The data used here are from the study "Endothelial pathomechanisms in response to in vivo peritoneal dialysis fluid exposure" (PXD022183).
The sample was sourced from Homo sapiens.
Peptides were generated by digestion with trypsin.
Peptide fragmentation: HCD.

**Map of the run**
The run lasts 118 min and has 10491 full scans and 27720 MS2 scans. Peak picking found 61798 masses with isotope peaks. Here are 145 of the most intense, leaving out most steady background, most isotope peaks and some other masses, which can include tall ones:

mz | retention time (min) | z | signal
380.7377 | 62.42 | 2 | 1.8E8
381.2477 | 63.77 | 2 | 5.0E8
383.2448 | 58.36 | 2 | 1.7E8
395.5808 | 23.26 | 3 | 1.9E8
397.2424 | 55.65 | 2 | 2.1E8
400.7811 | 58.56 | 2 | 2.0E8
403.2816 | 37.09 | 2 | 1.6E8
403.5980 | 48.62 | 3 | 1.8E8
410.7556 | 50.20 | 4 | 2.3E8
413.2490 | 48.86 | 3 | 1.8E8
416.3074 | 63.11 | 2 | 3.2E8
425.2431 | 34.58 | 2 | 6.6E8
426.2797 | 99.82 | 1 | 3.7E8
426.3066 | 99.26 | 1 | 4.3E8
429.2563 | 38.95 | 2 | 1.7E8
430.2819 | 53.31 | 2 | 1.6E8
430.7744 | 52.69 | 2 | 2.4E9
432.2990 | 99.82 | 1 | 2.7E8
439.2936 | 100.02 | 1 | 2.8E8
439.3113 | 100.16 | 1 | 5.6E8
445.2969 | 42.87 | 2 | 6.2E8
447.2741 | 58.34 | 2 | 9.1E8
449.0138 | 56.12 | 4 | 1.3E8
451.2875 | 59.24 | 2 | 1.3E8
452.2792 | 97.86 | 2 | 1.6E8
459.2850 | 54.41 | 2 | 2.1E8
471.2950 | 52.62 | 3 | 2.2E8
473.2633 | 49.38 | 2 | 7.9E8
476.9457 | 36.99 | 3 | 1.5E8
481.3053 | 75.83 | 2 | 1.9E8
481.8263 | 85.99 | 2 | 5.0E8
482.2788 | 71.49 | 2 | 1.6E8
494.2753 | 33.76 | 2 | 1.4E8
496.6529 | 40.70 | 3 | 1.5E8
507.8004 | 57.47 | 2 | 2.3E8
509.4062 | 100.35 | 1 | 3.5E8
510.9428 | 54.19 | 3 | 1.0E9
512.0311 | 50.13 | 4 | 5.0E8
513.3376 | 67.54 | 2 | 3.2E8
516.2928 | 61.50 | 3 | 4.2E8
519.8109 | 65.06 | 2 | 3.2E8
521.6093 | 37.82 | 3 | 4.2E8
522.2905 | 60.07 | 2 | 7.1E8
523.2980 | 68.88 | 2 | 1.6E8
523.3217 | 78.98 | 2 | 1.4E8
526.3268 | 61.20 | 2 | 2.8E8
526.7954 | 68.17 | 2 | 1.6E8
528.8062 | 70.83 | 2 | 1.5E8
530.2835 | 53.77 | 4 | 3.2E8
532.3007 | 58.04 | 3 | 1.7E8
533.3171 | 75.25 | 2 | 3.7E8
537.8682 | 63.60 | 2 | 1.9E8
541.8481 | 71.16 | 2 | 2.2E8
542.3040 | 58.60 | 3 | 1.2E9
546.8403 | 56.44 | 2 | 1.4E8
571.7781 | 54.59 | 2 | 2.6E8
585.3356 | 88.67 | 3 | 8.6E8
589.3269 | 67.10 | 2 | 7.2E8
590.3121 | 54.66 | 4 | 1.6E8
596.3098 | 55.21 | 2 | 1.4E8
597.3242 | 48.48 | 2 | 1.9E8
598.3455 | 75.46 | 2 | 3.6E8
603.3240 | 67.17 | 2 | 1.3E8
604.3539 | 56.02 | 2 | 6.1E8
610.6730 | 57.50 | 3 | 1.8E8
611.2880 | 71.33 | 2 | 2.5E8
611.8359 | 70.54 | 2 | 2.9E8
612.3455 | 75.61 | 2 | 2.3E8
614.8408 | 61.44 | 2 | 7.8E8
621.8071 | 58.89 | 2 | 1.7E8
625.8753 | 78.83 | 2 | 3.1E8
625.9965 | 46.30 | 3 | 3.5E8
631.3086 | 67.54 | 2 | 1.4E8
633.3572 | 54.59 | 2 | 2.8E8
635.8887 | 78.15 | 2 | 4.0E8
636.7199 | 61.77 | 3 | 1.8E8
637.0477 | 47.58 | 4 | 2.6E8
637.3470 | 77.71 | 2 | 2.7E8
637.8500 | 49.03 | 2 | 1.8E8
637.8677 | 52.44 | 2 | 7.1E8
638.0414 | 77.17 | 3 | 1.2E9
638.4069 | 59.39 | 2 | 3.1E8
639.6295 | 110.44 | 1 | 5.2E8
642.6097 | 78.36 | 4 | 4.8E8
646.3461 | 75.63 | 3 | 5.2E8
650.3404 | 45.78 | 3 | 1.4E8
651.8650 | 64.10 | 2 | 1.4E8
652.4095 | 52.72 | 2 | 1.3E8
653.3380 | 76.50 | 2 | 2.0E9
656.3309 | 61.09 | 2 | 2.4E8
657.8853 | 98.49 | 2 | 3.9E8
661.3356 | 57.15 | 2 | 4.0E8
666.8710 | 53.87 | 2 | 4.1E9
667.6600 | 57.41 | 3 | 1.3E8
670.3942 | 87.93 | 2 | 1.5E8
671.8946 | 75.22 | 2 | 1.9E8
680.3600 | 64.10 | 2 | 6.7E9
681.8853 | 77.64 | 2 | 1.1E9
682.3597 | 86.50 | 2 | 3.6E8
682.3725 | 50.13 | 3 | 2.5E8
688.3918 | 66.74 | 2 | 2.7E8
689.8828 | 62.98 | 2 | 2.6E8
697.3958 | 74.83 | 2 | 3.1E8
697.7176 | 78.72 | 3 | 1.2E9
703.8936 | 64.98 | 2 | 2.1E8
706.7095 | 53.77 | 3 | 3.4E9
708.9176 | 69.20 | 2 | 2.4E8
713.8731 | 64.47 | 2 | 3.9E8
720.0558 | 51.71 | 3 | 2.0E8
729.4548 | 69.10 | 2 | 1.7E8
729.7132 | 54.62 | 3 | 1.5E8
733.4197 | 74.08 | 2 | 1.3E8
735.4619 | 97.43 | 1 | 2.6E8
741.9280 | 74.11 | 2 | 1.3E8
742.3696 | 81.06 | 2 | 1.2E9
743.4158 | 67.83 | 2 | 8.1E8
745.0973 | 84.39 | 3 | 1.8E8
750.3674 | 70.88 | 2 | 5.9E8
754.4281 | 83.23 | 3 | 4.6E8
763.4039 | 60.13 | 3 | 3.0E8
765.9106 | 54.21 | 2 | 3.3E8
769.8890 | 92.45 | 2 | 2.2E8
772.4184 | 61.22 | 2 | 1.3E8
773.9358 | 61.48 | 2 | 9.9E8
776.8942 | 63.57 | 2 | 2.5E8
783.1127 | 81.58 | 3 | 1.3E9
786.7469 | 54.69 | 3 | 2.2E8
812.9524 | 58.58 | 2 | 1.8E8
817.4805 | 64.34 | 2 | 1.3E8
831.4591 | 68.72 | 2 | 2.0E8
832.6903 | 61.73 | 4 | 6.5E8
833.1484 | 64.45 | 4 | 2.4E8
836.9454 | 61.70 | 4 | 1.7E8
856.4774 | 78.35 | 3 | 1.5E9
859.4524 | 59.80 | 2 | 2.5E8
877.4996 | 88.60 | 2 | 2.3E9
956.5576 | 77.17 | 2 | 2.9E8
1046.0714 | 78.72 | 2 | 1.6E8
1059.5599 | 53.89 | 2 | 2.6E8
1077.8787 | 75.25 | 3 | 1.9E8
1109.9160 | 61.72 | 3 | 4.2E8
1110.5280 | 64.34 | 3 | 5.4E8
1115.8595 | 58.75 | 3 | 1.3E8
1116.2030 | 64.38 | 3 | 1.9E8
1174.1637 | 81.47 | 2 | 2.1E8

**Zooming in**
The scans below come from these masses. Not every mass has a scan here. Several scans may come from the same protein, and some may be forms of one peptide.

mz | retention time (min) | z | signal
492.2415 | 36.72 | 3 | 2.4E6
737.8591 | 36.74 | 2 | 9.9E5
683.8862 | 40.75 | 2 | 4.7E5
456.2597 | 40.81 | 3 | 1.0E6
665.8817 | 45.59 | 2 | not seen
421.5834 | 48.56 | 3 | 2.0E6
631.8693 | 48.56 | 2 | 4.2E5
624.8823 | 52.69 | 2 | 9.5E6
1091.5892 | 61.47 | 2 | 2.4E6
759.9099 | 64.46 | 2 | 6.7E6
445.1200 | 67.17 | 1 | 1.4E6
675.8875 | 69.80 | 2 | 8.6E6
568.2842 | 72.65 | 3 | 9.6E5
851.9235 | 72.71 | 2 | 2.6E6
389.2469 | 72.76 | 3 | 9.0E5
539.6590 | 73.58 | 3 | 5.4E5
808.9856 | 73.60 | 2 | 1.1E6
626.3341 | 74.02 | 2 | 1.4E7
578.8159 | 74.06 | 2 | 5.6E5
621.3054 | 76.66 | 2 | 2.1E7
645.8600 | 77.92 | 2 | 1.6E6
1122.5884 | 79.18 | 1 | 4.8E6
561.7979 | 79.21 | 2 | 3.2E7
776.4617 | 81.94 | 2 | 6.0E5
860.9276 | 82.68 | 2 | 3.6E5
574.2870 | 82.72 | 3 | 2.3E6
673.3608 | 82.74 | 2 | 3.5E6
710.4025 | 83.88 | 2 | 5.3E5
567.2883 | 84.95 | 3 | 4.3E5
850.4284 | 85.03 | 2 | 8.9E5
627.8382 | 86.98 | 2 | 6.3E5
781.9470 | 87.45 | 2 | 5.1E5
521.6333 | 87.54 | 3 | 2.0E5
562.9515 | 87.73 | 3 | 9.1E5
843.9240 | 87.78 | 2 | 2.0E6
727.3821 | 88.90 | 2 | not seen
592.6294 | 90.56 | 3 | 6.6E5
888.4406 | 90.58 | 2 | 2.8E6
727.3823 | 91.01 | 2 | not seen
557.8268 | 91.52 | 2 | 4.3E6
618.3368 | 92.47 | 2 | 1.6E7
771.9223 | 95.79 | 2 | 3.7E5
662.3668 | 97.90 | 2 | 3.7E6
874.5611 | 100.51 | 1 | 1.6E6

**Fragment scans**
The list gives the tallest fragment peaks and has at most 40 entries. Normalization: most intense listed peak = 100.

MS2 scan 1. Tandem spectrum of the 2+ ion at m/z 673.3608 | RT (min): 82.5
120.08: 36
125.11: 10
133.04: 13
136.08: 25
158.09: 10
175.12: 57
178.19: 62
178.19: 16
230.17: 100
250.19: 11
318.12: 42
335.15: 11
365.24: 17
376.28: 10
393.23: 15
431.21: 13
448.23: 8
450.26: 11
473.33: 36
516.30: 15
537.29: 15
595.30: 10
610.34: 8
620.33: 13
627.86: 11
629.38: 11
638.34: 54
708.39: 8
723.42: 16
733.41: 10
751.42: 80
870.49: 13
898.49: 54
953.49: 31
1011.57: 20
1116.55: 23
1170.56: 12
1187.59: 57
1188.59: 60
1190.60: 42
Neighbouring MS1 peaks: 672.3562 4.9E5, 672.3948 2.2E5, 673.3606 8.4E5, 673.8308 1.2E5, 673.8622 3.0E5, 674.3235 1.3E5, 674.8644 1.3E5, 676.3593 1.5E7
Top candidate: [TMT6plex]-YGSTLFLC[Carbamidomethyl]R
Reliability: 99%
From: Fatty acid synthase (FASN, P49327)
Matched peaks:
| m/z | ion |
|---|---|
| 175.12 | y_1 |
| 335.15 | y_2 |
| 448.23 | y_3 |
| 595.30 | y_4 |
| 708.39 | y_5 |
| 953.49 | y_8 |
| 393.23 | b_1 |
| 450.26 | b_2 |
| 537.29 | b_3 |
| 638.34 | b_4 |
| 751.42 | b_5 |
| 898.49 | b_6 |
| 1011.57 | b_7 |
| 158.09 | y_1-NH3 |
| 318.12 | y_2-NH3 |
| 431.21 | y_3-NH3 |
| 620.33 | b_4-H2O |
| 733.41 | b_5-H2O |
| 365.24 | a_1 |
| 610.34 | a_4 |
| 723.42 | a_5 |
| 870.49 | a_6 |
| 120.08 | imm(F) |
| 133.04 | imm(C(cam)) |
| 136.08 | imm(Y) |
| 230.17 | tag ion |

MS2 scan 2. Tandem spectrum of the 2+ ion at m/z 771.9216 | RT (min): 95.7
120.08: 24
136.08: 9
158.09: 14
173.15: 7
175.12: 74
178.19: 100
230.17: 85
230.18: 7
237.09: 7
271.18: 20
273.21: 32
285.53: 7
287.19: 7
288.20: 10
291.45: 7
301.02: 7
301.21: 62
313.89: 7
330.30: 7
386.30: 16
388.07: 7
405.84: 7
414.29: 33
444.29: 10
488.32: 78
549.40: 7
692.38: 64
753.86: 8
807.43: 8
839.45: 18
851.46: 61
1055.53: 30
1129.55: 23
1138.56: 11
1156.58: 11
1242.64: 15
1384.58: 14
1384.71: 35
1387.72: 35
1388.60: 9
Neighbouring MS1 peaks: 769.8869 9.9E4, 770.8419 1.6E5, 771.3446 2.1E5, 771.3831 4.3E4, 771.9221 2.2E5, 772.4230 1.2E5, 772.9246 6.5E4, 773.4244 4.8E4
Top candidate: [TMT6plex]-AIYDFTDTVIR
Reliability: 99%
From: [Pyruvate dehydrogenase (acetyl-transferring)] kinase isozyme 1, mitochondrial (PDK1, Q15118)
Matched peaks:
| m/z | ion |
|---|---|
| 175.12 | y_1 |
| 288.20 | y_2 |
| 488.32 | y_4 |
| 851.46 | y_7 |
| 1129.55 | y_9 |
| 1242.64 | y_10 |
| 301.21 | b_1 |
| 414.29 | b_2 |
| 692.38 | b_4 |
| 839.45 | b_5 |
| 1055.53 | b_7 |
| 1156.58 | b_8 |
| 158.09 | y_1-NH3 |
| 271.18 | y_2-NH3 |
| 1138.56 | b_8-H2O |
| 273.21 | a_1 |
| 386.30 | a_2 |
| 120.08 | imm(F) |
| 136.08 | imm(Y) |
| 230.17 | tag ion |

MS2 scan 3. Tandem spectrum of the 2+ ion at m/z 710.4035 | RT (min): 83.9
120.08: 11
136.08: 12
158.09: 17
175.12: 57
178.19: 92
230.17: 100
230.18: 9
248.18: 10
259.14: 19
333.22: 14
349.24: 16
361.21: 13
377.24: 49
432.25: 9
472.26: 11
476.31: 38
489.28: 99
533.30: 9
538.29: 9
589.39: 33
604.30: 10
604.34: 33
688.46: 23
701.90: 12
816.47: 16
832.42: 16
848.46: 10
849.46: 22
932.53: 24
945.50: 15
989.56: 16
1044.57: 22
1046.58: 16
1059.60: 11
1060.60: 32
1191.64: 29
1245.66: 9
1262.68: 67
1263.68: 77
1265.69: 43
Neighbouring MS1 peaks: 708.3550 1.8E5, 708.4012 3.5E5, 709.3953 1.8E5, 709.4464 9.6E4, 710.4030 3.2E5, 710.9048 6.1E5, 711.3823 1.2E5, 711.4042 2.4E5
Top candidate: [TMT6plex]-MATAPFVQIGR
Reliability: 99%
From: Transmembrane protein 43 (TMEM43, Q9BTV4)
Matched peaks:
| m/z | ion |
|---|---|
| 175.12 | y_1 |
| 816.47 | y_7 |
| 1059.60 | y_10 |
| 361.21 | b_1 |
| 432.25 | b_2 |
| 533.30 | b_3 |
| 604.34 | b_4 |
| 848.46 | b_6 |
| 158.09 | y_1-NH3 |
| 333.22 | a_1 |
| 120.08 | imm(F) |
| 230.17 | tag ion |

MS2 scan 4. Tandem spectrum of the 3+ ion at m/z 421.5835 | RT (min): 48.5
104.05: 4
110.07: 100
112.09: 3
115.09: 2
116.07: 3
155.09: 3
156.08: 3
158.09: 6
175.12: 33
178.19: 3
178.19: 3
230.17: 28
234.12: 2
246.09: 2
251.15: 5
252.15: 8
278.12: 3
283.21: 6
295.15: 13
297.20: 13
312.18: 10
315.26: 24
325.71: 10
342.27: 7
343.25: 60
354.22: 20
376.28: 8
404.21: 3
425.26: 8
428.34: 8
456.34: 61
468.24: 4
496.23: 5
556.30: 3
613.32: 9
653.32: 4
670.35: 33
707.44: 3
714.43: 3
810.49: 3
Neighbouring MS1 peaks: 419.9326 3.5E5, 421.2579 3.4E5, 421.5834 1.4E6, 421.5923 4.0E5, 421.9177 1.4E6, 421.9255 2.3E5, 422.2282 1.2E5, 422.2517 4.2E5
Top candidate: [TMT6plex]-ILHGGMIHR
Reliability: 99%
From: 55 kDa erythrocyte membrane protein (MPP1, Q00013)
Matched peaks:
| m/z | ion |
|---|---|
| 175.12 | y_1 |
| 312.18 | y_2 |
| 425.26 | y_3 |
| 556.30 | y_4 |
| 613.32 | y_5 |
| 670.35 | y_6 |
| 404.21 | y_7 2+ |
| 343.25 | b_1 |
| 456.34 | b_2 |
| 297.20 | b_3 2+ |
| 325.71 | b_4 2+ |
| 707.44 | b_5 |
| 354.22 | b_5 2+ |
| 158.09 | y_1-NH3 |
| 295.15 | y_2-NH3 |
| 653.32 | y_6-NH3 |
| 315.26 | a_1 |
| 428.34 | a_2 |
| 246.09 | GGM internal |
| 251.15 | LH internal |
| 104.05 | imm(M) |
| 110.07 | imm(H) |
| 112.09 | imm(R-NH3) |
| 230.17 | tag ion |

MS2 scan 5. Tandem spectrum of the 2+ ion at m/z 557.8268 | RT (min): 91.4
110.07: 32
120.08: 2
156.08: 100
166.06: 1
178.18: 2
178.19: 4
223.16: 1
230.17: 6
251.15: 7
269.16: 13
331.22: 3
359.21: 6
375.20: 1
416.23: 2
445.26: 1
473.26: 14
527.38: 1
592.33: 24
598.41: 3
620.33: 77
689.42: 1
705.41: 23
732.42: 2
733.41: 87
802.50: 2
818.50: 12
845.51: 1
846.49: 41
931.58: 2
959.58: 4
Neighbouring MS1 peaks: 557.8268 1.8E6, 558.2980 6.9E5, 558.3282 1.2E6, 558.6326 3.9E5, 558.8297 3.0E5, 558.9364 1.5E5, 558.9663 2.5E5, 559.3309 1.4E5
Top candidate: [TMT6plex]-EGGFLLLH
Reliability: 99%
From: Fatty acid synthase (FASN, P49327)
Matched peaks:
| m/z | ion |
|---|---|
| 156.08 | y_1 |
| 269.16 | y_2 |
| 359.21 | b_1 |
| 416.23 | b_2 |
| 473.26 | b_3 |
| 620.33 | b_4 |
| 733.41 | b_5 |
| 846.49 | b_6 |
| 959.58 | b_7 |
| 251.15 | y_2-H2O |
| 331.22 | a_1 |
| 445.26 | a_3 |
| 592.33 | a_4 |
| 705.41 | a_5 |
| 818.50 | a_6 |
| 931.58 | a_7 |
| 375.20 | GGFL internal |
| 110.07 | imm(H) |
| 120.08 | imm(F) |
| 230.17 | tag ion |

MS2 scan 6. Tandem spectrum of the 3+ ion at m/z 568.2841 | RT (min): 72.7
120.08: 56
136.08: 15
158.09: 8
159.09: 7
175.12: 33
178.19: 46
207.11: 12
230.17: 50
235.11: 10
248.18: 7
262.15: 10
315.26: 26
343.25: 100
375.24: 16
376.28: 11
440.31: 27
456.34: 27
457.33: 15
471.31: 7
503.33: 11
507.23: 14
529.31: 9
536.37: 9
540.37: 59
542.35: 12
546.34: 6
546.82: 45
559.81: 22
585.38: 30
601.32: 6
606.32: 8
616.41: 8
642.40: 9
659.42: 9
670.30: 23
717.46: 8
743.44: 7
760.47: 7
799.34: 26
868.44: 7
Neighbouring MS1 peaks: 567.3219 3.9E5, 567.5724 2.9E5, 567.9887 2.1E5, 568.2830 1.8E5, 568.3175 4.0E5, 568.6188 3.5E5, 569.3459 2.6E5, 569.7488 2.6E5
Top candidate: [TMT6plex]-LIEM[Oxidation]TAEYAC[Carbamidomethyl]TR
Reliability: 99%
From: Complex I assembly factor ACAD9, mitochondrial (ACAD9, Q9H845)
Matched peaks:
| m/z | ion |
|---|---|
| 175.12 | y_1 |
| 507.23 | y_4 |
| 670.30 | y_5 |
| 799.34 | y_6 |
| 343.25 | b_1 |
| 456.34 | b_2 |
| 585.38 | b_3 |
| 158.09 | y_1-NH3 |
| 315.26 | a_1 |
| 136.08 | imm(Y) |
| 230.17 | tag ion |

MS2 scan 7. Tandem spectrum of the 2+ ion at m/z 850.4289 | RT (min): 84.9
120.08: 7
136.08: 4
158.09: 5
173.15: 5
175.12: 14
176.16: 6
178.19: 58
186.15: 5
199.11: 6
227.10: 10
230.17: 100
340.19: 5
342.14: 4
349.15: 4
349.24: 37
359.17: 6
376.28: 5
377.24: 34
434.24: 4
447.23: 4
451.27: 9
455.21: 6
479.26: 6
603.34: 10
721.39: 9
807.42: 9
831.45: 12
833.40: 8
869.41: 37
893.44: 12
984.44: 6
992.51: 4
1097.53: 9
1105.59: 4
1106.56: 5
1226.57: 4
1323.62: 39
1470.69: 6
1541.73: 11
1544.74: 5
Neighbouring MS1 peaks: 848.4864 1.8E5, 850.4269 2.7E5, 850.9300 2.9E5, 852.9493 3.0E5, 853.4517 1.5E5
Top candidate: [TMT6plex]-FPQ[Deamidated]LDSTSFANSR
Reliability: 99%
From: Fatty acid synthase (FASN, P49327)
Matched peaks:
| m/z | ion |
|---|---|
| 175.12 | y_1 |
| 447.23 | y_4 |
| 869.41 | y_8 |
| 984.44 | y_9 |
| 1097.53 | y_10 |
| 1226.57 | y_11 |
| 1323.62 | y_12 |
| 377.24 | b_1 |
| 603.34 | b_3 |
| 831.45 | b_5 |
| 1106.56 | b_8 |
| 158.09 | y_1-NH3 |
| 359.17 | y_3-NH3 |
| 349.24 | a_1 |
| 199.11 | PQ[Deamidated]-CO internal |
| 227.10 | PQ[Deamidated] internal |
| 340.19 | PQ[Deamidated]L internal |
| 455.21 | PQ[Deamidated]LD internal |
| 120.08 | imm(F) |
| 230.17 | tag ion |

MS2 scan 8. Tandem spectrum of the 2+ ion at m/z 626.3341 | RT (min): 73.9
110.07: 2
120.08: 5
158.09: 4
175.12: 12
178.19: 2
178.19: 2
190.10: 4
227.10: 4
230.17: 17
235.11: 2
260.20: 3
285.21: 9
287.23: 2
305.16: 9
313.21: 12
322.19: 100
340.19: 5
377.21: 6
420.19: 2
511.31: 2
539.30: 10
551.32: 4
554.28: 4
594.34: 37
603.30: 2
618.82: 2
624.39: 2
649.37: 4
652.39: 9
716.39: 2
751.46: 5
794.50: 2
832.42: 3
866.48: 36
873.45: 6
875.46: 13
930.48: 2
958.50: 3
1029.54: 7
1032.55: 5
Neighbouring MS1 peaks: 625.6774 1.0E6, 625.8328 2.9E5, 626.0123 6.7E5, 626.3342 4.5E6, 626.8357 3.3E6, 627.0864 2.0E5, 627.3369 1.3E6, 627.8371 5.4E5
Top candidate: [TMT6plex]-M[Oxidation]PELVDFR
Reliability: 99%
From: Long-chain-fatty-acid--CoA ligase 1 (ACSL1, P33121)
Matched peaks:
| m/z | ion |
|---|---|
| 175.12 | y_1 |
| 322.19 | y_2 |
| 649.37 | y_5 |
| 875.46 | y_7 |
| 377.21 | b_1 |
| 603.30 | b_3 |
| 716.39 | b_4 |
| 930.48 | b_6 |
| 158.09 | y_1-NH3 |
| 305.16 | y_2-NH3 |
| 420.19 | y_3-NH3 |
| 539.30 | b_3-CH4SO |
| 652.39 | b_4-CH4SO |
| 751.46 | b_5-CH4SO |
| 866.48 | b_6-CH4SO |
| 594.34 | p-CH4SO 2+ |
| 227.10 | PE internal |
| 340.19 | PEL internal |
| 554.28 | PELVD internal |
| 120.08 | imm(F) |
| 230.17 | tag ion |

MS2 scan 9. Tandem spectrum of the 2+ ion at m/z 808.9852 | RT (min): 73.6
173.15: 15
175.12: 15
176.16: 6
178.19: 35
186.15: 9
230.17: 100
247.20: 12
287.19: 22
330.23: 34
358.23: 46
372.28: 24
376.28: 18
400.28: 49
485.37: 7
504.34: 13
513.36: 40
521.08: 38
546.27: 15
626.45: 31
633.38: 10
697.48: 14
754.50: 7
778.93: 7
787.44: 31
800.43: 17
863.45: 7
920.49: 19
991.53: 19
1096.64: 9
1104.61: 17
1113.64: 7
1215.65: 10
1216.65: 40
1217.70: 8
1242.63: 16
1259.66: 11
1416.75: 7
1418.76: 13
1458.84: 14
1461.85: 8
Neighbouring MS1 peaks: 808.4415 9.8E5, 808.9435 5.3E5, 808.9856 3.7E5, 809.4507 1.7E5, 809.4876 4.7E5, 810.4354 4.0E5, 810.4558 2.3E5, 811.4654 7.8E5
Top candidate: [TMT6plex]-GIILAGTEEQK[TMT6plex]
Reliability: 99%
From: Complex I assembly factor ACAD9, mitochondrial (ACAD9, Q9H845)
Matched peaks:
| m/z | ion |
|---|---|
| 376.28 | y_1 |
| 504.34 | y_2 |
| 633.38 | y_3 |
| 920.49 | y_6 |
| 991.53 | y_7 |
| 1104.61 | y_8 |
| 1217.70 | y_9 |
| 287.19 | b_1 |
| 400.28 | b_2 |
| 513.36 | b_3 |
| 626.45 | b_4 |
| 697.48 | b_5 |
| 754.50 | b_6 |
| 1113.64 | b_9 |
| 372.28 | a_2 |
| 485.37 | a_3 |
| 230.17 | tag ion |

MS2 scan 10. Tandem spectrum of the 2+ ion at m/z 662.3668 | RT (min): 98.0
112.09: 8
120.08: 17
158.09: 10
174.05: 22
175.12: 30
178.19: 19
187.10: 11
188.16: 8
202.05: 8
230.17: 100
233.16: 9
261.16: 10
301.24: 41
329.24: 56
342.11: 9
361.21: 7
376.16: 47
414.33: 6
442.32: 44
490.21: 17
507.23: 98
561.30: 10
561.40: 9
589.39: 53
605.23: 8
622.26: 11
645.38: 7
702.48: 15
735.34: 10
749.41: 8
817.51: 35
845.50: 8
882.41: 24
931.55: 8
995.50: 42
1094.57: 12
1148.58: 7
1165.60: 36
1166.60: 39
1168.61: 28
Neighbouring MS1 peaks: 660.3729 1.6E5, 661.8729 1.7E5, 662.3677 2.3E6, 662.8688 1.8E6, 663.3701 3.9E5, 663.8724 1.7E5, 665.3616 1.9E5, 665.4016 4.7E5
Top candidate: [TMT6plex]-VLFIDNW[Dioxidation]R
Reliability: 90%
From: Trimethyllysine dioxygenase, mitochondrial (TMLHE, Q9NVH6)
Matched peaks:
| m/z | ion |
|---|---|
| 175.12 | y_1 |
| 507.23 | y_3 |
| 622.26 | y_4 |
| 735.34 | y_5 |
| 882.41 | y_6 |
| 995.50 | y_7 |
| 329.24 | b_1 |
| 442.32 | b_2 |
| 589.39 | b_3 |
| 702.48 | b_4 |
| 817.51 | b_5 |
| 931.55 | b_6 |
| 158.09 | y_1-NH3 |
| 376.16 | y_2-NH3 |
| 490.21 | y_3-NH3 |
| 605.23 | y_4-NH3 |
| 301.24 | a_1 |
| 414.33 | a_2 |
| 561.40 | a_3 |
| 233.16 | LF-CO internal |
| 261.16 | LF internal |
| 112.09 | imm(R-NH3) |
| 120.08 | imm(F) |
| 230.17 | tag ion |

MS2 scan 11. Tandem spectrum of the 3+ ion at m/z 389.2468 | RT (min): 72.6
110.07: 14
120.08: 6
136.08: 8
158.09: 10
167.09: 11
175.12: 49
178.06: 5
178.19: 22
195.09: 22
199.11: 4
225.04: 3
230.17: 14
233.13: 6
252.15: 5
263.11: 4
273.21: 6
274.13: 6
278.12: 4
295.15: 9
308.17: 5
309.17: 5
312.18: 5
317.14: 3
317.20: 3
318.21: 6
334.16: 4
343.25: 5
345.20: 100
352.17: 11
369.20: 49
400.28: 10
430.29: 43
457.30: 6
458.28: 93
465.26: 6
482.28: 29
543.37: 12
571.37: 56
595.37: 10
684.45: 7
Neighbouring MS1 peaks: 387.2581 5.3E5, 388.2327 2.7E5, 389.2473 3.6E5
Top candidate: [TMT6plex]-DILLIGHR
Reliability: 99%
From: Cytoplasmic phosphatidylinositol transfer protein 1 (PITPNC1, Q9UKF7)
Matched peaks:
| m/z | ion |
|---|---|
| 175.12 | y_1 |
| 312.18 | y_2 |
| 369.20 | y_3 |
| 482.28 | y_4 |
| 595.37 | y_5 |
| 345.20 | b_1 |
| 458.28 | b_2 |
| 571.37 | b_3 |
| 684.45 | b_4 |
| 158.09 | y_1-NH3 |
| 295.15 | y_2-NH3 |
| 352.17 | y_3-NH3 |
| 465.26 | y_4-NH3 |
| 317.20 | a_1 |
| 430.29 | a_2 |
| 543.37 | a_3 |
| 167.09 | GH-CO internal |
| 195.09 | GH internal |
| 308.17 | IGH internal |
| 110.07 | imm(H) |
| 230.17 | tag ion |

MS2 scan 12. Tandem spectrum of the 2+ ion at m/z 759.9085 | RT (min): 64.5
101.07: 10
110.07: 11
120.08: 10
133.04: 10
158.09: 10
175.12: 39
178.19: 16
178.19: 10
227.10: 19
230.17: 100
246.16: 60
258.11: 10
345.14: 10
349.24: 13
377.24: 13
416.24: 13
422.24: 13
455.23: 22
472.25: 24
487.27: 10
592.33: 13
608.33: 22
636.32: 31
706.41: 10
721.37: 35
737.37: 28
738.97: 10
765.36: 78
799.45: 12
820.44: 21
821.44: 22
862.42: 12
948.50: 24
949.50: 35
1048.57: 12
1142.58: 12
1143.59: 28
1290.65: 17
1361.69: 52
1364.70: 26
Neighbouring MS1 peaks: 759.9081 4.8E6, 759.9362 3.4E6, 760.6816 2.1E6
Top candidate: [TMT6plex]-FSQEVQVPEAR
Reliability: 99%
From: Ribonucleoside-diphosphate reductase subunit M2 B (RRM2B, Q7LG56)
Matched peaks:
| m/z | ion |
|---|---|
| 175.12 | y_1 |
| 246.16 | y_2 |
| 472.25 | y_4 |
| 1142.58 | y_10 |
| 377.24 | b_1 |
| 592.33 | b_3 |
| 721.37 | b_4 |
| 820.44 | b_5 |
| 948.50 | b_6 |
| 158.09 | y_1-NH3 |
| 455.23 | y_4-NH3 |
| 349.24 | a_1 |
| 345.14 | SQE internal |
| 101.07 | imm(Q) |
| 120.08 | imm(F) |
| 230.17 | tag ion |
| 821.44 | b_5 13C |

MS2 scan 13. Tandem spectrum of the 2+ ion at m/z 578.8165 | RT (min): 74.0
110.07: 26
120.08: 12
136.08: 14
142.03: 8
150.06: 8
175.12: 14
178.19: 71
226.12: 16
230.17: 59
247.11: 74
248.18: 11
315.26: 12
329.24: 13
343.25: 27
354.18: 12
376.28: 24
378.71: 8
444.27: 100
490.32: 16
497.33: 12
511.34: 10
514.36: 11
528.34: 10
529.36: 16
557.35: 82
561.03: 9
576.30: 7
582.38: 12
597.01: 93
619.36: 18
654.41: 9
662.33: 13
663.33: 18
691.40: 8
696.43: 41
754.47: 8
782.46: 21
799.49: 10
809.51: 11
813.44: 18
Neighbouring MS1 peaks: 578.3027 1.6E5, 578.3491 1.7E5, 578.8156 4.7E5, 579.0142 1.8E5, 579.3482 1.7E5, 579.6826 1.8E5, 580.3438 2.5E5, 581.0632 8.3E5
Top candidate: [TMT6plex]-VDIPQQPM
Reliability: 99%
From: Prolow-density lipoprotein receptor-related protein 1 (LRP1, Q07954)
Matched peaks:
| m/z | ion |
|---|---|
| 150.06 | y_1 |
| 247.11 | y_2 |
| 329.24 | b_1 |
| 444.27 | b_2 |
| 557.35 | b_3 |
| 654.41 | b_4 |
| 782.46 | b_5 |
| 529.36 | a_3 |
| 754.47 | a_5 |
| 354.18 | PQQ internal |
| 230.17 | tag ion |

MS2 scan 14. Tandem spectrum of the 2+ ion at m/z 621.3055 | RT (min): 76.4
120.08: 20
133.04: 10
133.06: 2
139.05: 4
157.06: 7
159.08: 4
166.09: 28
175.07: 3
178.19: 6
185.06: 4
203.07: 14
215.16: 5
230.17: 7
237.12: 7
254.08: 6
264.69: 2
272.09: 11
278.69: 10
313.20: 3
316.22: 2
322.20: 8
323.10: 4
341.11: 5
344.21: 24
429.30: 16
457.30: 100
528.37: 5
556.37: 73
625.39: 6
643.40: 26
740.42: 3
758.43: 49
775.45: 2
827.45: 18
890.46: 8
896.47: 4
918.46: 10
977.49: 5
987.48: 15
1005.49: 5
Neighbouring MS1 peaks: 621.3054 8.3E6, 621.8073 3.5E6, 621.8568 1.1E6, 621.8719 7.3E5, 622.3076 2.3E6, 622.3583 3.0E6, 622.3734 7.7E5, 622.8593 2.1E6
Top candidate: [TMT6plex]-NIVSDC[Carbamidomethyl]SAF
Reliability: 99%
From: Long-chain-fatty-acid--CoA ligase 1 (ACSL1, P33121)
Matched peaks:
| m/z | ion |
|---|---|
| 166.09 | y_1 |
| 237.12 | y_2 |
| 344.21 | b_1 |
| 457.30 | b_2 |
| 556.37 | b_3 |
| 643.40 | b_4 |
| 758.43 | b_5 |
| 918.46 | b_6 |
| 1005.49 | b_7 |
| 625.39 | b_4-H2O |
| 740.42 | b_5-H2O |
| 987.48 | b_7-H2O |
| 316.22 | a_1 |
| 429.30 | a_2 |
| 528.37 | a_3 |
| 890.46 | a_6 |
| 977.49 | a_7 |
| 159.08 | SA internal |
| 175.07 | SD-CO internal |
| 185.06 | SD-H2O internal |
| 203.07 | SD internal |
| 120.08 | imm(F) |
| 133.04 | imm(C(cam)) |
| 230.17 | tag ion |

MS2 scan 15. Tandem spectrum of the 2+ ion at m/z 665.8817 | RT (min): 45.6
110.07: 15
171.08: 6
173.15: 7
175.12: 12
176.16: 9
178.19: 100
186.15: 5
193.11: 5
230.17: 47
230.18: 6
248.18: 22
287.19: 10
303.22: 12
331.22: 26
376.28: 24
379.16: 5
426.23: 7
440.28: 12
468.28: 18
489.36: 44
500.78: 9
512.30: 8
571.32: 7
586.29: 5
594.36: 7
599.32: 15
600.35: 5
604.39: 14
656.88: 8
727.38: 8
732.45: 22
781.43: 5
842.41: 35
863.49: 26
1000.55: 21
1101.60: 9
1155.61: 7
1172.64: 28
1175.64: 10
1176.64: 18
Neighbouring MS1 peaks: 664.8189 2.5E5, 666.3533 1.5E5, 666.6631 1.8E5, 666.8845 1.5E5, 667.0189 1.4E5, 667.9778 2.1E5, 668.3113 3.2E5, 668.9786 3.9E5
Top candidate: [TMT6plex]-THMQDLK[TMT6plex]
Reliability: 99%
From: Septin-7 (SEPTIN7, Q16181) (or a close relative)
Matched peaks:
| m/z | ion |
|---|---|
| 376.28 | y_1 |
| 489.36 | y_2 |
| 604.39 | y_3 |
| 732.45 | y_4 |
| 863.49 | y_5 |
| 1000.55 | y_6 |
| 500.78 | y_6 2+ |
| 331.22 | b_1 |
| 468.28 | b_2 |
| 599.32 | b_3 |
| 727.38 | b_4 |
| 842.41 | b_5 |
| 303.22 | a_1 |
| 440.28 | a_2 |
| 571.32 | a_3 |
| 656.88 | p-H2O 2+ |
| 110.07 | imm(H) |
| 230.17 | tag ion |

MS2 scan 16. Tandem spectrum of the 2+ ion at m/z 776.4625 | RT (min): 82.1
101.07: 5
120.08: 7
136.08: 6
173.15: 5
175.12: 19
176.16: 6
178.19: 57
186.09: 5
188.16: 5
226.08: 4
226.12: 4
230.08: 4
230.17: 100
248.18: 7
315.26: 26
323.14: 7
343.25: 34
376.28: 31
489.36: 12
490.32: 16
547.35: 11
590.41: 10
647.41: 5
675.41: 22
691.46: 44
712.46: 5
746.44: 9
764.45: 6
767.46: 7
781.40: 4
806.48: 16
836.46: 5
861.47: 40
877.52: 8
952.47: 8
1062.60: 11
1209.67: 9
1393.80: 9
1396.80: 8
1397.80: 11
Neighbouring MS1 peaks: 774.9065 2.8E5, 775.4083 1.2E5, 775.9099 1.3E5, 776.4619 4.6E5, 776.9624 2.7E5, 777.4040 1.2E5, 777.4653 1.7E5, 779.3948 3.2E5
Top candidate: [TMT6plex]-IFGQAN[Deamidated]TTLK[TMT6plex]
Reliability: 99%
From: Long-chain-fatty-acid--CoA ligase 1 (ACSL1, P33121)
Matched peaks:
| m/z | ion |
|---|---|
| 376.28 | y_1 |
| 489.36 | y_2 |
| 590.41 | y_3 |
| 691.46 | y_4 |
| 806.48 | y_5 |
| 877.52 | y_6 |
| 1062.60 | y_8 |
| 1209.67 | y_9 |
| 343.25 | b_1 |
| 490.32 | b_2 |
| 547.35 | b_3 |
| 675.41 | b_4 |
| 746.44 | b_5 |
| 861.47 | b_6 |
| 315.26 | a_1 |
| 647.41 | a_4 |
| 767.46 | p-H2O 2+ |
| 186.09 | GQ internal |
| 101.07 | imm(Q) |
| 120.08 | imm(F) |
| 230.17 | tag ion |

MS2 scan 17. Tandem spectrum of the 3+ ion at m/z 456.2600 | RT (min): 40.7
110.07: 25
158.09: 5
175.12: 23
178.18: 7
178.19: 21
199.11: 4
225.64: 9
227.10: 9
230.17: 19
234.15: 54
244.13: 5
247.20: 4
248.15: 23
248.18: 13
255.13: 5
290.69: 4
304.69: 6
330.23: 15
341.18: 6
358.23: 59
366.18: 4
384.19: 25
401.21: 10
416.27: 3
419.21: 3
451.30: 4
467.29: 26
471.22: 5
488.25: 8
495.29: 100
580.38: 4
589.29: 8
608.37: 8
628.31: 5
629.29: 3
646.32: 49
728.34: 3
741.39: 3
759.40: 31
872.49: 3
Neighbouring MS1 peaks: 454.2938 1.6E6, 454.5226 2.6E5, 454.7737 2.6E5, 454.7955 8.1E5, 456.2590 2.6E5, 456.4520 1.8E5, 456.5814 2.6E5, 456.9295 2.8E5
Top candidate: [TMT6plex]-QHLLGTSPER
Reliability: 99%
From: Protein THEM6 (THEM6, Q8WUY1)
Matched peaks:
| m/z | ion |
|---|---|
| 175.12 | y_1 |
| 401.21 | y_3 |
| 488.25 | y_4 |
| 589.29 | y_5 |
| 646.32 | y_6 |
| 759.40 | y_7 |
| 872.49 | y_8 |
| 358.23 | b_1 |
| 495.29 | b_2 |
| 248.15 | b_2 2+ |
| 608.37 | b_3 |
| 304.69 | b_3 2+ |
| 158.09 | y_1-NH3 |
| 384.19 | y_3-NH3 |
| 471.22 | y_4-NH3 |
| 628.31 | y_6-H2O |
| 629.29 | y_6-NH3 |
| 741.39 | y_7-H2O |
| 330.23 | a_1 |
| 467.29 | a_2 |
| 580.38 | a_3 |
| 199.11 | PE-CO internal |
| 227.10 | PE internal |
| 110.07 | imm(H) |
| 230.17 | tag ion |

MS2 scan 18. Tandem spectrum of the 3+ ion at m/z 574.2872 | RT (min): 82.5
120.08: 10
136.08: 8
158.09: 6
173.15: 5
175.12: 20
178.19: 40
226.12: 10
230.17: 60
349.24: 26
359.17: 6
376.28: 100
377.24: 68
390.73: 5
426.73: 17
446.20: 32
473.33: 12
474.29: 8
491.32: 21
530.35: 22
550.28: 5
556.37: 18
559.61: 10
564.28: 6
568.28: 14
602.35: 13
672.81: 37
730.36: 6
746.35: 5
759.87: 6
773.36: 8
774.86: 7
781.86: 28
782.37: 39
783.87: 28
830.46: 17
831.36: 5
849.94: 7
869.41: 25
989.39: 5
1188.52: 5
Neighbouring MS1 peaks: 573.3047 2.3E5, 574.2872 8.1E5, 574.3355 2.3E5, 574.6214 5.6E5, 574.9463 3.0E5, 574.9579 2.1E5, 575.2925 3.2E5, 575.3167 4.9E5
Relative to scan 7, the neutral mass is about 21.00 Da heavier. The peaks in common include scan 7's b_1, y_1 and y_8.
Top candidate: [TMT6plex]-FPQLDSTSFANSR and a sodium ion in place of a proton (+21.982 Da), position not fixed by the fragments
Reliability: 90%
From: Fatty acid synthase (FASN, P49327)
Matched peaks:
| m/z | ion |
|---|---|
| 175.12 | y_1 |
| 869.41 | y_8 |
| 672.81 | y_12 2+ |
| 377.24 | b_1 |
| 474.29 | b_2 |
| 602.35 | b_3 |
| 158.09 | y_1-NH3 |
| 359.17 | y_3-NH3 |
| 989.39 | y_9-NH3 |
| 349.24 | a_1 |
| 568.28 | p-H2O 3+ |
| 120.08 | imm(F) |
| 230.17 | tag ion |

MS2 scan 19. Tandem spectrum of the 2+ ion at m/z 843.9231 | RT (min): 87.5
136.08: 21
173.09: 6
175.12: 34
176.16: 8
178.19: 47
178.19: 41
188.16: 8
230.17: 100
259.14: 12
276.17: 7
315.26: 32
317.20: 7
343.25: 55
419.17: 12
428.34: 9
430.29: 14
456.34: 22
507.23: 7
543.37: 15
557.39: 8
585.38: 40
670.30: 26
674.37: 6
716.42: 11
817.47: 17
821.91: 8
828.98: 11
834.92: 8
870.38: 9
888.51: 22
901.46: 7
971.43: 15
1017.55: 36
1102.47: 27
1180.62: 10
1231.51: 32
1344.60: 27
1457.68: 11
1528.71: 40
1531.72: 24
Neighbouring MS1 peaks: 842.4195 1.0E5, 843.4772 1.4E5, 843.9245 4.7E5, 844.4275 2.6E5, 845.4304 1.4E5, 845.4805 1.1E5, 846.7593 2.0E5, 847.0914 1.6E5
Against scan 6, this peptide measures about 16.00 Da lighter. Shared peaks include scan 6's b_1, b_2, b_3, y_1, y_4 and y_5.
Top candidate: [TMT6plex]-LIEMTAEYAC[Carbamidomethyl]TR
Reliability: 99%
From: Complex I assembly factor ACAD9, mitochondrial (ACAD9, Q9H845)
Matched peaks:
| m/z | ion |
|---|---|
| 175.12 | y_1 |
| 276.17 | y_2 |
| 507.23 | y_4 |
| 670.30 | y_5 |
| 870.38 | y_7 |
| 971.43 | y_8 |
| 1102.47 | y_9 |
| 1231.51 | y_10 |
| 1344.60 | y_11 |
| 343.25 | b_1 |
| 456.34 | b_2 |
| 585.38 | b_3 |
| 716.42 | b_4 |
| 817.47 | b_5 |
| 888.51 | b_6 |
| 1017.55 | b_7 |
| 1180.62 | b_8 |
| 259.14 | y_2-NH3 |
| 419.17 | y_3-NH3 |
| 315.26 | a_1 |
| 428.34 | a_2 |
| 557.39 | a_3 |
| 834.92 | p-H2O 2+ |
| 173.09 | TA internal |
| 136.08 | imm(Y) |
| 230.17 | tag ion |

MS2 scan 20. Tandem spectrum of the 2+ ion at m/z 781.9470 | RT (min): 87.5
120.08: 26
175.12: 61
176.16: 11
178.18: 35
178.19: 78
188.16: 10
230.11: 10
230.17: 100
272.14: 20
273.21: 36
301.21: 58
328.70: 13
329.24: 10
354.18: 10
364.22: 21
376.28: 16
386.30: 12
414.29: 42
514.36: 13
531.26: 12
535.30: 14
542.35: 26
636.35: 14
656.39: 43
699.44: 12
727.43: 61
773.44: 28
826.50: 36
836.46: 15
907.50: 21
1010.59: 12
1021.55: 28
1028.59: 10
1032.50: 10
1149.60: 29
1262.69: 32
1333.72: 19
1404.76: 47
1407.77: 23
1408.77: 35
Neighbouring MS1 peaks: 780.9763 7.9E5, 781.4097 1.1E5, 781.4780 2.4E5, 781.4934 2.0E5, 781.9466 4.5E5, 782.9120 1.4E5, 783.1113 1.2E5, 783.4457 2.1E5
Top candidate: [TMT6plex]-ALQNAVTTFVNR
Reliability: 99%
From: Hepatocyte growth factor-regulated tyrosine kinase substrate (HGS, O14964)
Matched peaks:
| m/z | ion |
|---|---|
| 175.12 | y_1 |
| 535.30 | y_4 |
| 636.35 | y_5 |
| 836.46 | y_7 |
| 907.50 | y_8 |
| 1021.55 | y_9 |
| 1149.60 | y_10 |
| 1262.69 | y_11 |
| 301.21 | b_1 |
| 414.29 | b_2 |
| 542.35 | b_3 |
| 656.39 | b_4 |
| 727.43 | b_5 |
| 826.50 | b_6 |
| 1028.59 | b_8 |
| 272.14 | y_2-NH3 |
| 1010.59 | b_8-H2O |
| 273.21 | a_1 |
| 386.30 | a_2 |
| 514.36 | a_3 |
| 699.44 | a_5 |
| 773.44 | p-NH3 2+ |
| 120.08 | imm(F) |
| 230.17 | tag ion |

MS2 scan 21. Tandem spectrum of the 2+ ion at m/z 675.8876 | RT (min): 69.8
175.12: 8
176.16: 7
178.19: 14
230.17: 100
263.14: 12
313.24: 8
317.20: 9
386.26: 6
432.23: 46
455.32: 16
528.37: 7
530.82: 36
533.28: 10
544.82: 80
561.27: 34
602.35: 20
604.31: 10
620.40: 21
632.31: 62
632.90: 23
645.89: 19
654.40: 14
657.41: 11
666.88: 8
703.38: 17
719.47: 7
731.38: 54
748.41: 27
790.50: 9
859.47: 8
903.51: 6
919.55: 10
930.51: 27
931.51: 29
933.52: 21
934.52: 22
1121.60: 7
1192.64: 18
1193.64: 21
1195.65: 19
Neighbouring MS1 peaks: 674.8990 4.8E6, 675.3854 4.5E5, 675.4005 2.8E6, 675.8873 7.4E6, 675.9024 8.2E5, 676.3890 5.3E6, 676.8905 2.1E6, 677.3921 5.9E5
Top candidate: [TMT6plex]-SDEAVK[TMT6plex]PF
Reliability: 99%
From: Fatty acid synthase (FASN, P49327)
Matched peaks:
| m/z | ion |
|---|---|
| 263.14 | y_2 |
| 620.40 | y_3 |
| 719.47 | y_4 |
| 790.50 | y_5 |
| 919.55 | y_6 |
| 317.20 | b_1 |
| 432.23 | b_2 |
| 561.27 | b_3 |
| 632.31 | b_4 |
| 731.38 | b_5 |
| 544.82 | b_6 2+ |
| 533.28 | a_3 |
| 604.31 | a_4 |
| 703.38 | a_5 |
| 666.88 | p-H2O 2+ |
| 455.32 | K[TMT6plex]P internal |
| 528.37 | AVK[TMT6plex] internal |
| 657.41 | EAVK[TMT6plex] internal |
| 230.17 | tag ion |

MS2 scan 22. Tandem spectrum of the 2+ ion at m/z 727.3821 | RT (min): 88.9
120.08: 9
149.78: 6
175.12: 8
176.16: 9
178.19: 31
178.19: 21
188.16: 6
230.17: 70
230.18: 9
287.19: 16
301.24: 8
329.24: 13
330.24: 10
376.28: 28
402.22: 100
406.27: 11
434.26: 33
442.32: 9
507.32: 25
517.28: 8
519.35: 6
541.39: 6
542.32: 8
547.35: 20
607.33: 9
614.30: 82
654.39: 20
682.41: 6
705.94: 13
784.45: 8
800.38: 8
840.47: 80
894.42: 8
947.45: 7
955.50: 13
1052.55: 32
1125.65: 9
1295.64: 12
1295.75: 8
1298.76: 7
Top candidate: [TMT6plex]-GDPN[Deamidated]WFMK[TMT6plex]
Reliability: 99%
From: Transgelin (TAGLN, Q01995)
Matched peaks:
| m/z | ion |
|---|---|
| 376.28 | y_1 |
| 507.32 | y_2 |
| 654.39 | y_3 |
| 840.47 | y_4 |
| 955.50 | y_5 |
| 1052.55 | y_6 |
| 287.19 | b_1 |
| 402.22 | b_2 |
| 614.30 | b_4 |
| 800.38 | b_5 |
| 947.45 | b_6 |
| 120.08 | imm(F) |
| 230.17 | tag ion |

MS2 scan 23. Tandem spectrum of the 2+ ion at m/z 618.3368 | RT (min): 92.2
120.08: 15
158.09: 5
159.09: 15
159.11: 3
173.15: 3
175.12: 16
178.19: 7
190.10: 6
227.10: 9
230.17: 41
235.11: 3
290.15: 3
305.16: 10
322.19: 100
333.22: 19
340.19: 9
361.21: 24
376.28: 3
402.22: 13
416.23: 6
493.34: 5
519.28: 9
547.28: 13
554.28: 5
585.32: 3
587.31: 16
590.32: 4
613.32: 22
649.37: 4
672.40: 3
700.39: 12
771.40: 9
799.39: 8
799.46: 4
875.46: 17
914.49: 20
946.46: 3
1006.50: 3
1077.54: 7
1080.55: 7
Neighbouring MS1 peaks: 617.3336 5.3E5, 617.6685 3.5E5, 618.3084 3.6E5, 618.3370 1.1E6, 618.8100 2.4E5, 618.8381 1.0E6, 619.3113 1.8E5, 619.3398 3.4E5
Relative to scan 8, the neutral mass is about 15.99 Da lighter. The peaks in common include that scan's y_1, y_2, y_5 and y_7. Moved by the same mass: that scan's b_1 to 361.21, b_3 to 587.31, b_4 to 700.39, b_6 to 914.49.
Top candidate: [TMT6plex]-MPELVDFR
Reliability: 99%
From: Long-chain-fatty-acid--CoA ligase 1 (ACSL1, P33121)
Matched peaks:
| m/z | ion |
|---|---|
| 175.12 | y_1 |
| 322.19 | y_2 |
| 649.37 | y_5 |
| 875.46 | y_7 |
| 361.21 | b_1 |
| 587.31 | b_3 |
| 700.39 | b_4 |
| 799.46 | b_5 |
| 914.49 | b_6 |
| 158.09 | y_1-NH3 |
| 305.16 | y_2-NH3 |
| 333.22 | a_1 |
| 672.40 | a_4 |
| 227.10 | PE internal |
| 340.19 | PEL internal |
| 554.28 | PELVD internal |
| 120.08 | imm(F) |
| 230.17 | tag ion |

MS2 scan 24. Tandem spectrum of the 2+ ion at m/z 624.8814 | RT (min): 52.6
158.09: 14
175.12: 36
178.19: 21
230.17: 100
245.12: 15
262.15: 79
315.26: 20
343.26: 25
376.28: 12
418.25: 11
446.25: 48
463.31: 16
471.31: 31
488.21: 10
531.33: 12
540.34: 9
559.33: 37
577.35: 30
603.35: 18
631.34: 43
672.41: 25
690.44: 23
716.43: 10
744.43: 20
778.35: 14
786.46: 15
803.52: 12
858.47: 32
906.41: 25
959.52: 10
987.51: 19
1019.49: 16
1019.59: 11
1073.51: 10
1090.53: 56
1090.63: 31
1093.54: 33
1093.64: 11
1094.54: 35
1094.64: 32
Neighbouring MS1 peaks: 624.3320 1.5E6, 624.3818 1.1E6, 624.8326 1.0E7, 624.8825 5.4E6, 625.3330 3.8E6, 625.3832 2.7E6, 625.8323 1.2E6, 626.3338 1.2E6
Top candidate: [TMT6plex]-SEIINSK[TMT6plex]
Reliability: 99%
From: Transmembrane protein 43 (TMEM43, Q9BTV4)
Matched peaks:
| m/z | ion |
|---|---|
| 376.28 | y_1 |
| 463.31 | y_2 |
| 577.35 | y_3 |
| 690.44 | y_4 |
| 803.52 | y_5 |
| 446.25 | b_2 |
| 559.33 | b_3 |
| 672.41 | b_4 |
| 786.46 | b_5 |
| 418.25 | a_2 |
| 531.33 | a_3 |
| 230.17 | tag ion |
Further peaks fit a co-eluting peptide: [TMT6plex]-LQC[Carbamidomethyl]LNESR [z=2] - y_1 175.12, y_2 262.15, b_2 471.31, b_3 631.34, b_4 744.43, y_6 778.35, b_5 858.47, y_7 906.41, b_6 987.51

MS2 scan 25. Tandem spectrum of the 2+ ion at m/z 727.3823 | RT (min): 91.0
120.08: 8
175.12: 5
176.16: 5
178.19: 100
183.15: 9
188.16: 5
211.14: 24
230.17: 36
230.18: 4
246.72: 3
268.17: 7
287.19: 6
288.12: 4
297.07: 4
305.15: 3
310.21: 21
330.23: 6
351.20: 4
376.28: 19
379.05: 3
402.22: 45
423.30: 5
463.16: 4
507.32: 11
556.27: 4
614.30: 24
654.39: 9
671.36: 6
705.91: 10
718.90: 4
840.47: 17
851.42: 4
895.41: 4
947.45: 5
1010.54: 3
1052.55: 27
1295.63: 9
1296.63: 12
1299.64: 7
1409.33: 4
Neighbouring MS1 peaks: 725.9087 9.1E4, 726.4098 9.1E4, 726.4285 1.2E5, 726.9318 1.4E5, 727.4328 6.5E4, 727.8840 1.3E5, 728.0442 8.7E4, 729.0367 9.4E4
Same precursor as scan 22, but 2 min later. The peaks in common include that scan's b_2, b_4, b_6, y_1, y_2, y_3, y_4 and y_6.
Top candidate: [TMT6plex]-GDPN[Deamidated]WFMK[TMT6plex]
Reliability: 98%
From: Transgelin (TAGLN, Q01995)
Matched peaks:
| m/z | ion |
|---|---|
| 376.28 | y_1 |
| 507.32 | y_2 |
| 654.39 | y_3 |
| 840.47 | y_4 |
| 1052.55 | y_6 |
| 287.19 | b_1 |
| 402.22 | b_2 |
| 614.30 | b_4 |
| 947.45 | b_6 |
| 120.08 | imm(F) |
| 230.17 | tag ion |

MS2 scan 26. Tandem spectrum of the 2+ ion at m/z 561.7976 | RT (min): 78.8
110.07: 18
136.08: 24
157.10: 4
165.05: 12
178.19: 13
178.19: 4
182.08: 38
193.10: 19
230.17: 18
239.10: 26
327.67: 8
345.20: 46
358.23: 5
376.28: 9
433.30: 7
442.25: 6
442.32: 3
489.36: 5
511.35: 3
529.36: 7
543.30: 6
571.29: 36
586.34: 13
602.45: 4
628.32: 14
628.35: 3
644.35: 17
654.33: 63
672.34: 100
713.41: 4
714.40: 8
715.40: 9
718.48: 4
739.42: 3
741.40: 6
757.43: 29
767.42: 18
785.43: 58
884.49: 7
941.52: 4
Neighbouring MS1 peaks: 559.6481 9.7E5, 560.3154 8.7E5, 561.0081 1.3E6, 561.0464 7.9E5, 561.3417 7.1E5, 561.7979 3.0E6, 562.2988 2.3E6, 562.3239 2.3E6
Top candidate: [TMT6plex]-DPETLVGY
Reliability: 99%
From: Fatty acid synthase (FASN, P49327)
Matched peaks:
| m/z | ion |
|---|---|
| 182.08 | y_1 |
| 239.10 | y_2 |
| 345.20 | b_1 |
| 442.25 | b_2 |
| 571.29 | b_3 |
| 672.34 | b_4 |
| 785.43 | b_5 |
| 884.49 | b_6 |
| 941.52 | b_7 |
| 654.33 | b_4-H2O |
| 767.42 | b_5-H2O |
| 543.30 | a_3 |
| 644.35 | a_4 |
| 757.43 | a_5 |
| 157.10 | VG internal |
| 136.08 | imm(Y) |
| 230.17 | tag ion |

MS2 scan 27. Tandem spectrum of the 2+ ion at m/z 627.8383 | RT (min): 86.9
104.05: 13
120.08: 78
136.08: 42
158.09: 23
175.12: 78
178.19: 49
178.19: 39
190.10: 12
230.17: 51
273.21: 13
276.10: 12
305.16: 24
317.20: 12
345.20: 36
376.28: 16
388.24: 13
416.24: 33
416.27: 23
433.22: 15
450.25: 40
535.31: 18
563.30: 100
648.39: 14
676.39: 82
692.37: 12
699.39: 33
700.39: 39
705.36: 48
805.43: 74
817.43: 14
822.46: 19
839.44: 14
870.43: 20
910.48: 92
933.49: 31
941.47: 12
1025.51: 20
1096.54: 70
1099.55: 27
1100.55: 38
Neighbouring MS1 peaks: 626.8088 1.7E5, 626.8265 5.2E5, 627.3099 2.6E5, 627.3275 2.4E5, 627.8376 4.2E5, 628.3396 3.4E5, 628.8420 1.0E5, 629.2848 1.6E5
Top candidate: [TMT6plex]-DAFLEQFR
Reliability: 99%
From: Tubulin gamma-2 chain (TUBG2, Q9NRH3)
Matched peaks:
| m/z | ion |
|---|---|
| 175.12 | y_1 |
| 450.25 | y_3 |
| 692.37 | y_5 |
| 839.44 | y_6 |
| 910.48 | y_7 |
| 345.20 | b_1 |
| 416.24 | b_2 |
| 563.30 | b_3 |
| 676.39 | b_4 |
| 805.43 | b_5 |
| 933.49 | b_6 |
| 158.09 | y_1-NH3 |
| 305.16 | y_2-NH3 |
| 433.22 | y_3-NH3 |
| 317.20 | a_1 |
| 388.24 | a_2 |
| 535.31 | a_3 |
| 648.39 | a_4 |
| 120.08 | imm(F) |
| 230.17 | tag ion |

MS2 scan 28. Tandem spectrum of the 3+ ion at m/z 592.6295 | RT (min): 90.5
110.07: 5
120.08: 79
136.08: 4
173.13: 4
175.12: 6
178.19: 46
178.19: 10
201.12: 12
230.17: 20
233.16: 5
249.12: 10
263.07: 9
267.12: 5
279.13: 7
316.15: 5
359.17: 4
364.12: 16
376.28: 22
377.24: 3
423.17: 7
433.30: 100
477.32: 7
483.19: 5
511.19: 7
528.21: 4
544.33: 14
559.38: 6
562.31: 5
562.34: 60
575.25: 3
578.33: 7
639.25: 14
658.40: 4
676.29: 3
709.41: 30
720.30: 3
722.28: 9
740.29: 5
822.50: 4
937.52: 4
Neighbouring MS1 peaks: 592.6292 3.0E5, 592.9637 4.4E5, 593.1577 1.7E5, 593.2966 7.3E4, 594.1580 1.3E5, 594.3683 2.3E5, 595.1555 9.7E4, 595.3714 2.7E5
Top candidate: TDM[Oxidation]FQTVDLFEGK[TMT6plex]
Reliability: 99%
From: Transgelin (TAGLN, Q01995)
Matched peaks:
| m/z | ion |
|---|---|
| 376.28 | y_1 |
| 433.30 | y_2 |
| 562.34 | y_3 |
| 709.41 | y_4 |
| 822.50 | y_5 |
| 937.52 | y_6 |
| 364.12 | b_3 |
| 511.19 | b_4 |
| 639.25 | b_5 |
| 740.29 | b_6 |
| 544.33 | y_3-H2O |
| 575.25 | b_5-CH4SO |
| 676.29 | b_6-CH4SO |
| 722.28 | b_6-H2O |
| 483.19 | a_4 |
| 173.13 | TV-CO internal |
| 201.12 | TV internal |
| 263.07 | DM[Oxidation] internal |
| 316.15 | TVD internal |
| 423.17 | M[Oxidation]FQ internal |
| 120.08 | imm(F) |
| 230.17 | tag ion |

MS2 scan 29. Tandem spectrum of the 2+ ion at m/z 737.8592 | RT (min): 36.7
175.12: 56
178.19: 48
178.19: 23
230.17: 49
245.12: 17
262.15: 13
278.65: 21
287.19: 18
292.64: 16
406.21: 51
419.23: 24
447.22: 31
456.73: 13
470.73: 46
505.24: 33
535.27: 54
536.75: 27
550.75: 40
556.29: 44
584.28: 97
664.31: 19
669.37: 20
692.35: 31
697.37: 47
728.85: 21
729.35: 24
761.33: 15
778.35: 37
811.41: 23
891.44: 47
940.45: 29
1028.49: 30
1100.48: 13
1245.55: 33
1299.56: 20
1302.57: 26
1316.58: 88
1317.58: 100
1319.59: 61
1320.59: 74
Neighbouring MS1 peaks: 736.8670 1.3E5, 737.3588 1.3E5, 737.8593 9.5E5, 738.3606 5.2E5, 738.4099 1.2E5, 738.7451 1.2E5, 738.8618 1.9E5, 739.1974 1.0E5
Top candidate: [TMT6plex]-GC[Carbamidomethyl]HINEC[Carbamidomethyl]LSR
Reliability: 99%
From: Prolow-density lipoprotein receptor-related protein 1 (LRP1, Q07954)
Matched peaks:
| m/z | ion |
|---|---|
| 175.12 | y_1 |
| 262.15 | y_2 |
| 535.27 | y_4 |
| 664.31 | y_5 |
| 778.35 | y_6 |
| 891.44 | y_7 |
| 1028.49 | y_8 |
| 287.19 | b_1 |
| 447.22 | b_2 |
| 584.28 | b_3 |
| 697.37 | b_4 |
| 811.41 | b_5 |
| 406.21 | b_5 2+ |
| 940.45 | b_6 |
| 470.73 | b_6 2+ |
| 1100.48 | b_7 |
| 550.75 | b_7 2+ |
| 245.12 | y_2-NH3 |
| 761.33 | y_6-NH3 |
| 419.23 | a_2 |
| 556.29 | a_3 |
| 669.37 | a_4 |
| 728.85 | p-H2O 2+ |
| 729.35 | p-NH3 2+ |
| 230.17 | tag ion |

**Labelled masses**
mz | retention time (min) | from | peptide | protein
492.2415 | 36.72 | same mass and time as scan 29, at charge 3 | [TMT6plex]-GC[Carbamidomethyl]HINEC[Carbamidomethyl]LSR | LRP1
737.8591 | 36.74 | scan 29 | [TMT6plex]-GC[Carbamidomethyl]HINEC[Carbamidomethyl]LSR | LRP1
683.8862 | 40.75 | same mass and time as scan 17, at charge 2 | [TMT6plex]-QHLLGTSPER | THEM6
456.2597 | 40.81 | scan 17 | [TMT6plex]-QHLLGTSPER | THEM6
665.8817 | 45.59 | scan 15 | [TMT6plex]-THMQDLK[TMT6plex] | SEPTIN7 (or a close relative)
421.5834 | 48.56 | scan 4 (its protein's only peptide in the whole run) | [TMT6plex]-ILHGGMIHR | MPP1 (rests on one peptide)
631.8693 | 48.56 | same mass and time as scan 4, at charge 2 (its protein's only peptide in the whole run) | [TMT6plex]-ILHGGMIHR | MPP1 (rests on one peptide)
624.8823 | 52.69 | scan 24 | [TMT6plex]-SEIINSK[TMT6plex] | TMEM43
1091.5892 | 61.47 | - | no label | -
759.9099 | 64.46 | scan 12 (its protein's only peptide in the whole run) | [TMT6plex]-FSQEVQVPEAR | RRM2B (rests on one peptide)
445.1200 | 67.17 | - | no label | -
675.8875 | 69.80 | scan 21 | [TMT6plex]-SDEAVK[TMT6plex]PF | FASN
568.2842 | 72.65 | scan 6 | [TMT6plex]-LIEM[Oxidation]TAEYAC[Carbamidomethyl]TR | ACAD9
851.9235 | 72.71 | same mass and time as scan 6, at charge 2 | [TMT6plex]-LIEM[Oxidation]TAEYAC[Carbamidomethyl]TR | ACAD9
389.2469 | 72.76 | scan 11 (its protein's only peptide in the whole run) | [TMT6plex]-DILLIGHR | PITPNC1 (rests on one peptide)
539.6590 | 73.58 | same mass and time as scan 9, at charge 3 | [TMT6plex]-GIILAGTEEQK[TMT6plex] | ACAD9
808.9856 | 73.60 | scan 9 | [TMT6plex]-GIILAGTEEQK[TMT6plex] | ACAD9
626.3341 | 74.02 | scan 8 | [TMT6plex]-M[Oxidation]PELVDFR | ACSL1
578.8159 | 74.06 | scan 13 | [TMT6plex]-VDIPQQPM | LRP1
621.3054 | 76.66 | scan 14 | [TMT6plex]-NIVSDC[Carbamidomethyl]SAF | ACSL1
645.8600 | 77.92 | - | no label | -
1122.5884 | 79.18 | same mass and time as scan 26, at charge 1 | [TMT6plex]-DPETLVGY | FASN
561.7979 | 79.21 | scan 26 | [TMT6plex]-DPETLVGY | FASN
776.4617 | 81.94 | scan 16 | [TMT6plex]-IFGQAN[Deamidated]TTLK[TMT6plex] | ACSL1
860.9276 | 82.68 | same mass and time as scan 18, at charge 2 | [TMT6plex]-FPQLDSTSFANSR with a sodium ion in place of a proton (+21.982 Da); the site is not settled | FASN
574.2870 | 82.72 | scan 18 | [TMT6plex]-FPQLDSTSFANSR and a sodium ion in place of a proton (+21.982 Da), position not fixed by the fragments | FASN
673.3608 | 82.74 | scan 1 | [TMT6plex]-YGSTLFLC[Carbamidomethyl]R | FASN
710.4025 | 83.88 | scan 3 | [TMT6plex]-MATAPFVQIGR | TMEM43
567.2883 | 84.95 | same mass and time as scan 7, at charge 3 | [TMT6plex]-FPQ[Deamidated]LDSTSFANSR | FASN
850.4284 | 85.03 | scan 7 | [TMT6plex]-FPQ[Deamidated]LDSTSFANSR | FASN
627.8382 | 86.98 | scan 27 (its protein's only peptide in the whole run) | [TMT6plex]-DAFLEQFR | TUBG2 (rests on one peptide)
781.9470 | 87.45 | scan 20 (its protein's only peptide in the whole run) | [TMT6plex]-ALQNAVTTFVNR | HGS (rests on one peptide)
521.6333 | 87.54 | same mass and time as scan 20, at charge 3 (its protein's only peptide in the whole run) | [TMT6plex]-ALQNAVTTFVNR | HGS (rests on one peptide)
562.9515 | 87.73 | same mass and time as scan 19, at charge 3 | [TMT6plex]-LIEMTAEYAC[Carbamidomethyl]TR | ACAD9
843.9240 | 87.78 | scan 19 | [TMT6plex]-LIEMTAEYAC[Carbamidomethyl]TR | ACAD9
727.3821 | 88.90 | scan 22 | [TMT6plex]-GDPN[Deamidated]WFMK[TMT6plex] | TAGLN
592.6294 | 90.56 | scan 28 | TDM[Oxidation]FQTVDLFEGK[TMT6plex] | TAGLN
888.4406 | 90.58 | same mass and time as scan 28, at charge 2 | TDM[Oxidation]FQTVDLFEGK[TMT6plex] | TAGLN
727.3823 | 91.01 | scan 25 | [TMT6plex]-GDPN[Deamidated]WFMK[TMT6plex] | TAGLN
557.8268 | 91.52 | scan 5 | [TMT6plex]-EGGFLLLH | FASN
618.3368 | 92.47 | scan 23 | [TMT6plex]-MPELVDFR | ACSL1
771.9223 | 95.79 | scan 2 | [TMT6plex]-AIYDFTDTVIR | PDK1
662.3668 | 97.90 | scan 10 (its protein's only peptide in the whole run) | [TMT6plex]-VLFIDNW[Dioxidation]R | TMLHE (rests on one peptide)
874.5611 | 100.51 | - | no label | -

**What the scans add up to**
- Scans 1, 5, 7, 18, 21 and 26: 5 peptides of Fatty acid synthase (FASN, P49327). These scans cover residues 123-130, 523-530, 1338-1345, 1396-1404 and 1712-1724 of its 2511 residues.
- Scans 3 and 24: 2 peptides of Transmembrane protein 43 (TMEM43, Q9BTV4). These scans cover residues 153-159 and 179-189 of its 400 residues.
- Scans 6, 9 and 19: 2 peptides of Complex I assembly factor ACAD9, mitochondrial (ACAD9, Q9H845). These scans cover residues 152-162 and 318-329 of its 621 residues.
- Scans 8, 14, 16 and 23: 3 peptides of Long-chain-fatty-acid--CoA ligase 1 (ACSL1, P33121). These scans cover residues 12-19, 292-300 and 377-386 of its 698 residues.
- Scans 13 and 29: 2 peptides of Prolow-density lipoprotein receptor-related protein 1 (LRP1, Q07954). These scans cover residues 2458-2465 and 2938-2947 of its 4544 residues.
- Scans 22, 25 and 28: 2 peptides of Transgelin (TAGLN, Q01995). These scans cover residues 109-121 and 147-154 of its 201 residues.